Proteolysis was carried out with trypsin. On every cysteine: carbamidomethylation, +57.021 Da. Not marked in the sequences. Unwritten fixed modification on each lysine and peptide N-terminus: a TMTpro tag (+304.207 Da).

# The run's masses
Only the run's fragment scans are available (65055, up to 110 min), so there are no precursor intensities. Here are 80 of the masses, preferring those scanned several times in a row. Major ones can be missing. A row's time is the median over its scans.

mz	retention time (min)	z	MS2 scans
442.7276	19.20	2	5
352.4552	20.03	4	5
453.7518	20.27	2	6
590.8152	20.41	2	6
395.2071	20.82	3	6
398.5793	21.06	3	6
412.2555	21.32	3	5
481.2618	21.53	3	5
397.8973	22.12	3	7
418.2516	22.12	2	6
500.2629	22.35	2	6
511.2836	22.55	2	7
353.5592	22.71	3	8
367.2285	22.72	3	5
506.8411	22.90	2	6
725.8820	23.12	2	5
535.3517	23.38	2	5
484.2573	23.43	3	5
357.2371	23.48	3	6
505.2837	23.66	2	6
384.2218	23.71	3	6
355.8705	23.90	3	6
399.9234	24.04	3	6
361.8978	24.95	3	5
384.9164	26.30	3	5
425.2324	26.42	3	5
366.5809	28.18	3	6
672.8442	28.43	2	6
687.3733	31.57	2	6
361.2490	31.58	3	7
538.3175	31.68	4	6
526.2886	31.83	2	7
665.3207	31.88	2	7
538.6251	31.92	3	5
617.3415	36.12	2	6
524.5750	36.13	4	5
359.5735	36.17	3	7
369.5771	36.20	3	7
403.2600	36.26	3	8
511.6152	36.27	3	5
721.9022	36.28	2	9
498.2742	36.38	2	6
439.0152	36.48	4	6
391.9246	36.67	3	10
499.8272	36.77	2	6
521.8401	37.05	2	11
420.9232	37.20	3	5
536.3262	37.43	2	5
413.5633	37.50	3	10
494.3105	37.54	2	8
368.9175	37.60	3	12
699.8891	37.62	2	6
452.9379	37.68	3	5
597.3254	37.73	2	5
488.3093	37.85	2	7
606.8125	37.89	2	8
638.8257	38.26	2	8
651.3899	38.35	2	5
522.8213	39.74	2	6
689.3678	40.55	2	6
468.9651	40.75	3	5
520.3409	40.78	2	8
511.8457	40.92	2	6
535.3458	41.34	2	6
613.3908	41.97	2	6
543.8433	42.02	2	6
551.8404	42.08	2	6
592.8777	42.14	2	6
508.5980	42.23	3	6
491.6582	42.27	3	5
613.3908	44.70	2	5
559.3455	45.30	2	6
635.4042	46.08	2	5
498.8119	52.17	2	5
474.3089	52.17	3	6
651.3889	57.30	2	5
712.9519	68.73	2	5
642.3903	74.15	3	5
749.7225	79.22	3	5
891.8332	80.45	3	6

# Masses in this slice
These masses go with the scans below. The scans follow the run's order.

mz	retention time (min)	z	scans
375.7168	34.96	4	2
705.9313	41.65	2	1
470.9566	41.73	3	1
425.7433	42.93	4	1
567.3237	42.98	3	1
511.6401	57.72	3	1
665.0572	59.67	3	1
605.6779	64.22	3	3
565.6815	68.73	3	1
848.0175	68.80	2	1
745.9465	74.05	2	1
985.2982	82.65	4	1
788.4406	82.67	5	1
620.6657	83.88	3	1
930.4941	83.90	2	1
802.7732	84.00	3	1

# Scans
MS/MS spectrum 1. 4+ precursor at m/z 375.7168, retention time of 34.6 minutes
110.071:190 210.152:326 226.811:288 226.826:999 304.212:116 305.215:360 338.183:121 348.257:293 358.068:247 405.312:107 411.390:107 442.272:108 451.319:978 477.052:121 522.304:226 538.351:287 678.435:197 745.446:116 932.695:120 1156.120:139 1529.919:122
Ion assignments: -
Suggested sequence: none found

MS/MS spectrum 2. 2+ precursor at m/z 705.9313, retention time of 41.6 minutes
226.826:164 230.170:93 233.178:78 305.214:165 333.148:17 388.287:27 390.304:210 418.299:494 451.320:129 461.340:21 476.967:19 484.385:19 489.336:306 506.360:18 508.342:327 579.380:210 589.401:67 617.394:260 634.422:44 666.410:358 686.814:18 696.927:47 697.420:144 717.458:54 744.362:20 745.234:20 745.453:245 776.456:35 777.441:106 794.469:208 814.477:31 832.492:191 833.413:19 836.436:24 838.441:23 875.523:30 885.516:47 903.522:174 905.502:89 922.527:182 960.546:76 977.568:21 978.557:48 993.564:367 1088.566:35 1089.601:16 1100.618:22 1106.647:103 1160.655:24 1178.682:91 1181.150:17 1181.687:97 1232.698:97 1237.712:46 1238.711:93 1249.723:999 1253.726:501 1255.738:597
Ion assignments: {"451.320": "y1", "508.342": "y2", "579.380": "y3", "666.410": "y4", "794.469": "y5", "922.527": "y6", "993.564": "y7", "418.299": "b1", "489.336": "b2", "617.394": "b3", "745.453": "b4", "832.492": "b5", "903.522": "b6", "960.546": "b7", "776.456": "y5-H2O", "777.441": "y5-NH3", "905.502": "y6-NH3", "814.477": "b5-H2O", "885.516": "b6-H2O", "390.304": "a1", "461.340": "a2", "589.401": "a3", "717.458": "a4", "875.523": "a6", "696.927": "p-H2O(2+)", "697.420": "p-NH3(2+)", "305.214": "cleaved tag"}
Suggested sequence: LAQQSAGK
Chance of being right: 0.99

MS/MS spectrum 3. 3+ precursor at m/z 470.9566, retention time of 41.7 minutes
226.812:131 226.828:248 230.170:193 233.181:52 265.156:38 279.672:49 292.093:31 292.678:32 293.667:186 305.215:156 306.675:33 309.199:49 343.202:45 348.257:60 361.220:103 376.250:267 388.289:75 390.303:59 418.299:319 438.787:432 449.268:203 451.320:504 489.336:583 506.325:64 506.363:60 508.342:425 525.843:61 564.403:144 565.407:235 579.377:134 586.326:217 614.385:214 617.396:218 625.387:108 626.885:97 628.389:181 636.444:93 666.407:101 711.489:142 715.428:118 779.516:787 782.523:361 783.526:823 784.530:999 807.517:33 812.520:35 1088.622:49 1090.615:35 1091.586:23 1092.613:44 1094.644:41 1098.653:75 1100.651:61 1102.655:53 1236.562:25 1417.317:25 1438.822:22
Same neutral mass as scan 2, at another charge and at about the same time. Shared peaks include that scan's b1, b2, b3, y1, y2, y3 and y4.
Ion assignments: {"451.320": "y1", "508.342": "y2", "579.377": "y3", "666.407": "y4", "418.299": "b1", "489.336": "b2", "617.396": "b3", "390.303": "a1", "305.215": "cleaved tag"}
Suggested sequence: LAQQSAGK
Chance of being right: 0.99

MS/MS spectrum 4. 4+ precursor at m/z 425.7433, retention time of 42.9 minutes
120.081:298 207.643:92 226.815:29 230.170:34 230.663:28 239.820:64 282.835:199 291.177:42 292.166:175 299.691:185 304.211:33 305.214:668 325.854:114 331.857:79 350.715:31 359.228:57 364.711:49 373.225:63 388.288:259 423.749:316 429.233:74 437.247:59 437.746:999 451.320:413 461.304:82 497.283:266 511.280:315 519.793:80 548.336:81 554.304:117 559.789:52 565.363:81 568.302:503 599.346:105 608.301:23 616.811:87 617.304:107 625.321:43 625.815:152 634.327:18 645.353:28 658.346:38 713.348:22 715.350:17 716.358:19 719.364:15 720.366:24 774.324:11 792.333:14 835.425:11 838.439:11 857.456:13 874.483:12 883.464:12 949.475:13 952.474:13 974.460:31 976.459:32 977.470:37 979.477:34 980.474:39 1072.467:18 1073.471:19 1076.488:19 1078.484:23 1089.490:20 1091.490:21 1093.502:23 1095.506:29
Ion assignments: {"451.320": "y1", "565.363": "y2", "299.691": "b2(2+)", "373.225": "b3(2+)", "874.483": "b4", "437.746": "b4(2+)", "292.166": "b4(3+)", "511.280": "b5(2+)", "568.302": "b6(2+)", "625.321": "b7(2+)", "548.336": "y2-NH3", "291.177": "b2-NH3(2+)", "364.711": "b3-NH3(2+)", "857.456": "b4-NH3", "429.233": "b4-NH3(2+)", "559.789": "b6-NH3(2+)", "616.811": "b7-NH3(2+)", "120.081": "imm F", "305.214": "cleaved tag"}
Suggested sequence: HRFEFNNK
Chance of being right: 0.99

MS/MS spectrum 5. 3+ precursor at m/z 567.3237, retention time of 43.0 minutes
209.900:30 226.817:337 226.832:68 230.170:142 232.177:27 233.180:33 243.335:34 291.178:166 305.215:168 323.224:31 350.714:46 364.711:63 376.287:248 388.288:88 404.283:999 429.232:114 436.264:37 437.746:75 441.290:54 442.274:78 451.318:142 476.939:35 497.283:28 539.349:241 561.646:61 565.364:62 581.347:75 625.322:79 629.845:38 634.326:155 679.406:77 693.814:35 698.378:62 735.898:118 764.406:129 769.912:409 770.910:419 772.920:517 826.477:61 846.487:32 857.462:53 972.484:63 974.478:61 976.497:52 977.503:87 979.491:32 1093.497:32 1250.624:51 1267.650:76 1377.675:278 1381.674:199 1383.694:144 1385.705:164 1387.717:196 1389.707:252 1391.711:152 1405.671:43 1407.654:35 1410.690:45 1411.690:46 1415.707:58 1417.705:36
Same neutral mass as scan 4, at another charge and at about the same time. The peaks in common include that scan's b4(2+), b7(2+), y1 and y2.
Ion assignments: {"451.318": "y1", "565.364": "y2", "679.406": "y3", "826.477": "y4", "629.845": "y7(2+)", "442.274": "b1", "437.746": "b4(2+)", "625.322": "b7(2+)", "581.347": "b2-NH3", "291.178": "b2-NH3(2+)", "364.711": "b3-NH3(2+)", "857.462": "b4-NH3", "429.232": "b4-NH3(2+)", "561.646": "p-NH3(3+)", "305.215": "cleaved tag"}
Suggested sequence: HRFEFNNK
Chance of being right: 0.90

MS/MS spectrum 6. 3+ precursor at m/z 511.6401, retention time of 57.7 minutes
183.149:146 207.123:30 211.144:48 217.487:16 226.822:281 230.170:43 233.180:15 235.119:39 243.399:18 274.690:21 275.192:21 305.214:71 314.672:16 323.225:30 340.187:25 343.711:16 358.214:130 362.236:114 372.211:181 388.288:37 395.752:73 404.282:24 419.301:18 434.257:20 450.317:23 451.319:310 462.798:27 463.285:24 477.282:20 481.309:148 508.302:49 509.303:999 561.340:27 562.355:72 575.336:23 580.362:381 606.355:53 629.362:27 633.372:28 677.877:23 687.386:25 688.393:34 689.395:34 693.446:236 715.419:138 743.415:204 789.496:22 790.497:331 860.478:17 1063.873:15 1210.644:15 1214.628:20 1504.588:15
Ion assignments: {"451.319": "y1", "580.362": "y2", "693.446": "y3", "790.497": "y4", "395.752": "y4(2+)", "362.236": "b1", "509.303": "b2", "606.355": "b3", "743.415": "b4", "372.211": "b4(2+)", "477.282": "b6(2+)", "562.355": "y2-H2O", "481.309": "a2", "715.419": "a4", "183.149": "int PL-CO", "207.123": "int PH-CO", "211.144": "int PL", "235.119": "int PH", "340.187": "int PLE", "305.214": "cleaved tag"}
Suggested sequence: GFPHPLEK
Chance of being right: 0.99

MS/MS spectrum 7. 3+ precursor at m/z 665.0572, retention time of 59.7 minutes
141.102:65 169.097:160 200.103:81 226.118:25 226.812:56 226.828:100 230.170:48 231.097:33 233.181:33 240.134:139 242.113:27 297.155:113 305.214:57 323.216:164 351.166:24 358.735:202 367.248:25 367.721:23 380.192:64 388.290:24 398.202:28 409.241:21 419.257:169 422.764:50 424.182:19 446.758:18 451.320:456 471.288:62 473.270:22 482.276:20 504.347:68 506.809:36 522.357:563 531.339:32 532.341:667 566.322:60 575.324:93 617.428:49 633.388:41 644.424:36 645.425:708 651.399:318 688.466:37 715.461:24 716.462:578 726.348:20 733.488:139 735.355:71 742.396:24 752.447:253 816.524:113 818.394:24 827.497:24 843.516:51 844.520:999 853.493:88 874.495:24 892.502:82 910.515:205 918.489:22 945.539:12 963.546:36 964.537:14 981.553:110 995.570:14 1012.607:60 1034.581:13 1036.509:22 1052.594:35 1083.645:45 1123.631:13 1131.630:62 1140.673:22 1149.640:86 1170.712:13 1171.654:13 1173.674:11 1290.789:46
Ion assignments: {"451.320": "y1", "522.357": "y2", "651.399": "y3", "752.447": "y4", "853.493": "y5", "910.515": "y6", "981.553": "y7", "1052.594": "y8", "1149.640": "y9", "575.324": "y9(2+)", "419.257": "b1", "532.341": "b2", "645.425": "b3", "716.462": "b4", "844.520": "b5", "1012.607": "b7", "1083.645": "b8", "1140.673": "b9", "633.388": "y3-H2O", "367.721": "y4-H2O(2+)", "892.502": "y6-H2O", "446.758": "y6-H2O(2+)", "963.546": "y7-H2O", "482.276": "y7-H2O(2+)", "1034.581": "y8-H2O", "1131.630": "y9-H2O", "566.322": "y9-H2O(2+)", "827.497": "b5-NH3", "504.347": "a2", "617.428": "a3", "688.466": "a4", "816.524": "a5", "141.102": "int PA-CO", "169.097": "int PA", "200.103": "int AQ", "226.118": "int QP", "231.097": "int TE", "240.134": "int PAA", "297.155": "int AQP", "398.202": "int PAAGT", "305.214": "cleaved tag"}
Suggested sequence: NLLAQPAAGTTEAK
Chance of being right: 0.99

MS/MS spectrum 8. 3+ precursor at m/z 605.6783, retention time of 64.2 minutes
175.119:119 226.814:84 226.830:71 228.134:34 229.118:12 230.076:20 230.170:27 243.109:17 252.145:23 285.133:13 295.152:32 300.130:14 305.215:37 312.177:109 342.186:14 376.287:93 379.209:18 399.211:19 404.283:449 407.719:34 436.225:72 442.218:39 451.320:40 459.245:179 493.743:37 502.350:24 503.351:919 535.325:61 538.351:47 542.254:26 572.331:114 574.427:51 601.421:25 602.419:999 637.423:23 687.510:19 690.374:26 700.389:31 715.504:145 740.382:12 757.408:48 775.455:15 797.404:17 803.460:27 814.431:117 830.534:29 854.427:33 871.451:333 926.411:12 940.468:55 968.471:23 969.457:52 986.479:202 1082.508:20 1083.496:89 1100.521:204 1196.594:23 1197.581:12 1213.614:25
Ion assignments: {"175.119": "y1", "312.177": "y2", "459.245": "y3", "572.331": "y4", "700.389": "y5", "757.408": "y6", "379.209": "y6(2+)", "814.431": "y7", "407.719": "y7(2+)", "871.451": "y8", "436.225": "y8(2+)", "986.479": "y9", "493.743": "y9(2+)", "1100.521": "y10", "1213.614": "y11", "404.283": "b1", "503.351": "b2", "602.419": "b3", "715.504": "b4", "295.152": "y2-NH3", "442.218": "y3-NH3", "342.186": "y5-NH3(2+)", "740.382": "y6-NH3", "797.404": "y7-NH3", "854.427": "y8-NH3", "969.457": "y9-NH3", "1083.496": "y10-NH3", "542.254": "y10-NH3(2+)", "376.287": "a1", "574.427": "a3", "687.510": "a4", "228.134": "int IN", "230.076": "int NN(deam)", "243.109": "int GGQ", "285.133": "int FH", "300.130": "int GGGQ", "305.215": "cleaved tag"}
Suggested sequence: VVVINN(deam)GGGQIFHR
Chance of being right: 0.99

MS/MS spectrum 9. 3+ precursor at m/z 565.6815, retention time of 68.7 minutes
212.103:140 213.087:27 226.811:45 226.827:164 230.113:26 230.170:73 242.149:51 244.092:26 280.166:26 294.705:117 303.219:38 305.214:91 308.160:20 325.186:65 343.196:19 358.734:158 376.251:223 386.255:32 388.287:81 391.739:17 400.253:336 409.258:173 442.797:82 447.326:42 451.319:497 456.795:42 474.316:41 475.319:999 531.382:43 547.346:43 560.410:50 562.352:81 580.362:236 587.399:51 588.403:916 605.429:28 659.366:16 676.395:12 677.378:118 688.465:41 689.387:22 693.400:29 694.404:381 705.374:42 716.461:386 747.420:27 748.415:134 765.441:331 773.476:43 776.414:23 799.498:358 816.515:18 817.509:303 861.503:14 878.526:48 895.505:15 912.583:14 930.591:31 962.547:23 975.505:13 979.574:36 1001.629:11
Ion assignments: {"451.319": "y1", "580.362": "y2", "694.404": "y3", "765.441": "y4", "878.526": "y5", "979.574": "y6", "376.251": "b1", "475.319": "b2", "588.403": "b3", "716.461": "b4", "817.509": "b5", "930.591": "b6", "1001.629": "b7", "562.352": "y2-H2O", "676.395": "y3-H2O", "677.378": "y3-NH3", "748.415": "y4-NH3", "861.503": "y5-NH3", "962.547": "y6-NH3", "799.498": "b5-H2O", "912.583": "b6-H2O", "447.326": "a2", "560.410": "a3", "688.465": "a4", "212.103": "int QT-H2O", "230.113": "int QT", "242.149": "int IQ", "244.092": "int NE", "325.186": "int IQT-H2O", "343.196": "int IQT", "305.214": "cleaved tag"}
Suggested sequence: AVIQTLANEK
Chance of being right: 0.99

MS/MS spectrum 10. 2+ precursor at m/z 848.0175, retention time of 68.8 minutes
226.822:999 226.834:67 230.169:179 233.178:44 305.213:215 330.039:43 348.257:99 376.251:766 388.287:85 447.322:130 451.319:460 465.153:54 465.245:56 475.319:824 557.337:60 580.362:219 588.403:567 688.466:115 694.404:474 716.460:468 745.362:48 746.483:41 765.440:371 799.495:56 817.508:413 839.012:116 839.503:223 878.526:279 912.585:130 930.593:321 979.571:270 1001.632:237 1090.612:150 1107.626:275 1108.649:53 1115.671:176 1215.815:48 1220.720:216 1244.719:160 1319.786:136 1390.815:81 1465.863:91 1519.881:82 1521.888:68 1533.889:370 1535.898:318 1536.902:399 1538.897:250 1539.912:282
The same neutral mass as scan 9, at another charge and at about the same time. Shared peaks include that scan's b6, b7, y1, y2, y3, y4, y5 and y6.
Ion assignments: {"451.319": "y1", "580.362": "y2", "694.404": "y3", "765.440": "y4", "878.526": "y5", "979.571": "y6", "1107.626": "y7", "1220.720": "y8", "1319.786": "y9", "376.251": "b1", "475.319": "b2", "588.403": "b3", "716.460": "b4", "817.508": "b5", "930.593": "b6", "1001.632": "b7", "1115.671": "b8", "1244.719": "b9", "1090.612": "y7-NH3", "799.495": "b5-H2O", "912.585": "b6-H2O", "348.257": "a1", "447.322": "a2", "688.466": "a4", "839.012": "p-H2O(2+)", "839.503": "p-NH3(2+)", "305.213": "cleaved tag"}
Suggested sequence: AVIQTLANEK
Chance of being right: 0.99

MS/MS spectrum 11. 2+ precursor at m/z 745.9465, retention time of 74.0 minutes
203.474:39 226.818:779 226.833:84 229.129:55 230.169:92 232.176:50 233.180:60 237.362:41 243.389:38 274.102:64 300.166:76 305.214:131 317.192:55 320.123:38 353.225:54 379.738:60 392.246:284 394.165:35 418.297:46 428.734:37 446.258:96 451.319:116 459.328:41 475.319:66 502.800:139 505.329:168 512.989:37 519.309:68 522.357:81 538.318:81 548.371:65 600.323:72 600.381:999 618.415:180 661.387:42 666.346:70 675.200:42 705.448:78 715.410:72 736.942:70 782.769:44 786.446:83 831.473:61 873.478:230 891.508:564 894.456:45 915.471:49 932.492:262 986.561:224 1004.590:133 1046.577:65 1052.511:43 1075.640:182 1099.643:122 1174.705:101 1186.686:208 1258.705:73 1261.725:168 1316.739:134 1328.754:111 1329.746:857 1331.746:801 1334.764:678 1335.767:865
Ion assignments: {"317.192": "y3", "600.381": "y6", "715.410": "y7", "786.446": "y8", "873.478": "y9", "986.561": "y10", "1099.643": "y11", "392.246": "b1", "505.329": "b2", "618.415": "b3", "705.448": "b4", "891.508": "b6", "1004.590": "b7", "1075.640": "b8", "1174.705": "b9", "229.129": "y2-NH3", "300.166": "y3-NH3", "736.942": "p-H2O(2+)", "274.102": "int SAD", "305.214": "cleaved tag"}
Suggested sequence: SILSADLAVAAR
Chance of being right: 0.99

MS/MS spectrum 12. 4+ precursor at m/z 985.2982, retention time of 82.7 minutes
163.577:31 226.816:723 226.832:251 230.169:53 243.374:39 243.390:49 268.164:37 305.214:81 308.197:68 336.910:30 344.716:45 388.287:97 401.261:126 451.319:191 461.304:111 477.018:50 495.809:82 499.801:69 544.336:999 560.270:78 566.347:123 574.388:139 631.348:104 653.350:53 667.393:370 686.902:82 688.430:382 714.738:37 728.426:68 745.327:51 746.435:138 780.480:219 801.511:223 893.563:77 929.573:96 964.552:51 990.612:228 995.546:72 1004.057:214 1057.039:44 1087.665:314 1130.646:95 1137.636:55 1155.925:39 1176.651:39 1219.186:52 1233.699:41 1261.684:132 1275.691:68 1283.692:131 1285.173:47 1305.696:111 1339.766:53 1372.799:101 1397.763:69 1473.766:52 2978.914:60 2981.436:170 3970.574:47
Ion assignments: {"451.319": "y1", "566.347": "y2", "667.393": "y3", "780.480": "y4", "893.563": "y5", "990.612": "y6", "495.809": "y6(2+)", "1087.665": "y7", "544.336": "y7(2+)", "1372.799": "y10", "686.902": "y10(2+)", "461.304": "b2", "574.388": "b3", "688.430": "b4", "801.511": "b5", "929.573": "b6", "1130.646": "b8", "1261.684": "b9", "1473.766": "b11", "1004.057": "b13(2+)", "1137.636": "b16(2+)", "1283.692": "b18(2+)", "995.546": "b13-NH3(2+)", "1233.699": "a9", "268.164": "int PGL", "308.197": "int PPI", "560.270": "int PGLYE", "746.435": "int PDTK", "305.214": "cleaved tag"}
Suggested sequence: GVLNLQSNMPDTKPGLYEPTSPPIITDK
Chance of being right: 0.99

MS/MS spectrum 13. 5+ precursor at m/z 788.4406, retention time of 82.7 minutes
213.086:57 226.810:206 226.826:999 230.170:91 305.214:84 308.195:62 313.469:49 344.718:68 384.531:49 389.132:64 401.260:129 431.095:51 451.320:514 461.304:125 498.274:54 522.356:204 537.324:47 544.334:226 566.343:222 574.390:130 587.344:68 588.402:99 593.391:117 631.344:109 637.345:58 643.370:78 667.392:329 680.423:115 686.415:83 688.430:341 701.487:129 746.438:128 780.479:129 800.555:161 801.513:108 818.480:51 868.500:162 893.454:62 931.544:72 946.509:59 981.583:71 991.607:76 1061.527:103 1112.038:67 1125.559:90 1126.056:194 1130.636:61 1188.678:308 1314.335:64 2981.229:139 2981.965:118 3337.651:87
The same neutral mass as scan 12, at another charge and at about the same time. Shared peaks include that scan's b4, b5, b8, y1, y2, y3, y4 and y7(2+).
Ion assignments: {"451.320": "y1", "566.343": "y2", "667.392": "y3", "780.479": "y4", "544.334": "y7(2+)", "461.304": "b2", "574.390": "b3", "688.430": "b4", "801.513": "b5", "1130.636": "b8", "308.195": "int PPI", "746.438": "int PDTK", "305.214": "cleaved tag"}
Suggested sequence: GVLNLQSNMPDTKPGLYEPTSPPIITDK
Chance of being right: 0.90

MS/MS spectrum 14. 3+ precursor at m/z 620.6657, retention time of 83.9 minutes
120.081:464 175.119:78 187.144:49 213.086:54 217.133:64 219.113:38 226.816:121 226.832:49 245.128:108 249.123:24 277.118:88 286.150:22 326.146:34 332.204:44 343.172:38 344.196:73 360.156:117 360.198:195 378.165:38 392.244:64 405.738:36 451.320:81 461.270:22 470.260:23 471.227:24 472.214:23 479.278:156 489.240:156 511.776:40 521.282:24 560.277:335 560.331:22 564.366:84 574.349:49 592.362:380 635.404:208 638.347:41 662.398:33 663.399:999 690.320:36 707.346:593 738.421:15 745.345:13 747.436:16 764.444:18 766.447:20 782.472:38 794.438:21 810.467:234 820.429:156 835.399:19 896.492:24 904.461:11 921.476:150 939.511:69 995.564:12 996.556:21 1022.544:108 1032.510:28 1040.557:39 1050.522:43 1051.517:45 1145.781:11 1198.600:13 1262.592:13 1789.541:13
Ion assignments: {"175.119": "y1", "360.198": "y3", "489.240": "y4", "560.277": "y5", "707.346": "y6", "820.429": "y7", "921.476": "y8", "1050.522": "y9", "392.244": "b1", "479.278": "b2", "592.362": "b3", "663.399": "b4", "810.467": "b5", "939.511": "b6", "1040.557": "b7", "286.150": "y2-NH3", "343.172": "y3-NH3", "471.227": "y4-H2O", "472.214": "y4-NH3", "690.320": "y6-NH3", "1032.510": "y9-H2O", "461.270": "b2-H2O", "574.349": "b3-H2O", "1022.544": "b7-H2O", "564.366": "a3", "635.404": "a4", "782.472": "a5", "219.113": "int AF", "249.123": "int FE-CO", "277.118": "int FE", "360.156": "int FET-H2O", "378.165": "int FET", "120.081": "imm F", "1051.517": "y9+i"}
Suggested sequence: SSLAFETLFAEGQR
Chance of being right: 0.99

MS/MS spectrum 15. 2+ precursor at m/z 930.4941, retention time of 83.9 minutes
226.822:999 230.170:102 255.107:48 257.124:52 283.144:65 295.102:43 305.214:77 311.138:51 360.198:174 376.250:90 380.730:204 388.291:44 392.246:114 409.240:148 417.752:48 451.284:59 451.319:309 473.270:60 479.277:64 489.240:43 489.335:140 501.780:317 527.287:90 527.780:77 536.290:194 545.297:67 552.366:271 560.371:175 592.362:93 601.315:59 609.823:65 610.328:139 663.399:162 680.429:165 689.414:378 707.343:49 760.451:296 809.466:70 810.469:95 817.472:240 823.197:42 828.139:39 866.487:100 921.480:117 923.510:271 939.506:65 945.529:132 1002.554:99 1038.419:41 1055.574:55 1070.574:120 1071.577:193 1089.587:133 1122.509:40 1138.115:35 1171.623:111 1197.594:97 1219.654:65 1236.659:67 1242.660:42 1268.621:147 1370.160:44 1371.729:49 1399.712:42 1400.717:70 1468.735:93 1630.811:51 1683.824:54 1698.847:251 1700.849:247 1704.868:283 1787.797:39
Same neutral mass as scan 14, at another charge and at about the same time. Shared peaks include that scan's b3, b4, b5, b6, y3, y4, y6 and y8.
Ion assignments: {"360.198": "y3", "489.240": "y4", "707.343": "y6", "921.480": "y8", "1197.594": "y10", "1268.621": "y11", "1468.735": "y13", "392.246": "b1", "479.277": "b2", "592.362": "b3", "663.399": "b4", "810.469": "b5", "939.506": "b6", "1371.729": "b10", "451.284": "a2", "305.214": "cleaved tag"}
Suggested sequence: SSLAFETLFAEGQR
Chance of being right: 0.99

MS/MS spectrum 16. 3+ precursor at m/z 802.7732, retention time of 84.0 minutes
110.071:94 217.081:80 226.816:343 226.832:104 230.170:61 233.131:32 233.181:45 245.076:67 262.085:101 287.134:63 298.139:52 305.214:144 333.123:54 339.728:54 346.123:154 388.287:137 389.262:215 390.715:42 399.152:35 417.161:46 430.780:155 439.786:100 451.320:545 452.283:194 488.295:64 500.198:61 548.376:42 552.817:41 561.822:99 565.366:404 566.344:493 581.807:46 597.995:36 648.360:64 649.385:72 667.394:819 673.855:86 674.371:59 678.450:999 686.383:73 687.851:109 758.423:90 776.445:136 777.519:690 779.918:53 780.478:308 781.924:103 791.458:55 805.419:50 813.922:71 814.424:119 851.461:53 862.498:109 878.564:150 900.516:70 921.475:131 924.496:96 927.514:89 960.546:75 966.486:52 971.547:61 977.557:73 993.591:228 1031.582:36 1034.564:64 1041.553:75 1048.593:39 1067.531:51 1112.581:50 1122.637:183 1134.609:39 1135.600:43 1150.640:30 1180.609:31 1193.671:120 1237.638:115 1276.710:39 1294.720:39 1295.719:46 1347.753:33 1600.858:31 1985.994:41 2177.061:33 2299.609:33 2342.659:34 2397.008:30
Ion assignments: {"451.320": "y1", "566.344": "y2", "667.394": "y3", "780.478": "y4", "927.514": "y5", "1041.553": "y6", "921.475": "y14(2+)", "452.283": "b1", "565.366": "b2", "678.450": "b3", "777.519": "b4", "878.564": "b5", "993.591": "b6", "1122.637": "b7", "1193.671": "b8", "1294.720": "b9", "649.385": "y3-H2O", "977.557": "y6-CH4SO", "1048.593": "y7-CH4SO", "1276.710": "b9-H2O", "1347.753": "b10-H2O", "217.081": "int TD", "245.076": "int DE", "262.085": "int NM(ox)", "287.134": "int TAN", "333.123": "int ANM(ox)", "346.123": "int TDE", "417.161": "int TDEA", "305.214": "cleaved tag", "1295.719": "b9+i"}
Suggested sequence: FLIVTDEATANM(ox)LTDK
Chance of being right: 0.99

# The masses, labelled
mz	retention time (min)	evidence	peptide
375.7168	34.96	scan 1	unassigned
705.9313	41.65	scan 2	LAQQSAGK
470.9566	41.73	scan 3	LAQQSAGK
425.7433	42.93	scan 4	HRFEFNNK
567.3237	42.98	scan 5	HRFEFNNK
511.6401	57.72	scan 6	GFPHPLEK
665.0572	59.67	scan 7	NLLAQPAAGTTEAK
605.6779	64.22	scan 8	VVVINN(deam)GGGQIFHR
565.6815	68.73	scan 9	AVIQTLANEK
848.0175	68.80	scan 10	AVIQTLANEK
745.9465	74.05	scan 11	SILSADLAVAAR
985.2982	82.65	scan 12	GVLNLQSNMPDTKPGLYEPTSPPIITDK
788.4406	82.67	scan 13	GVLNLQSNMPDTKPGLYEPTSPPIITDK
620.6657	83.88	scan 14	SSLAFETLFAEGQR
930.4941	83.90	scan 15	SSLAFETLFAEGQR
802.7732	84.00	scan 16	FLIVTDEATANM(ox)LTDK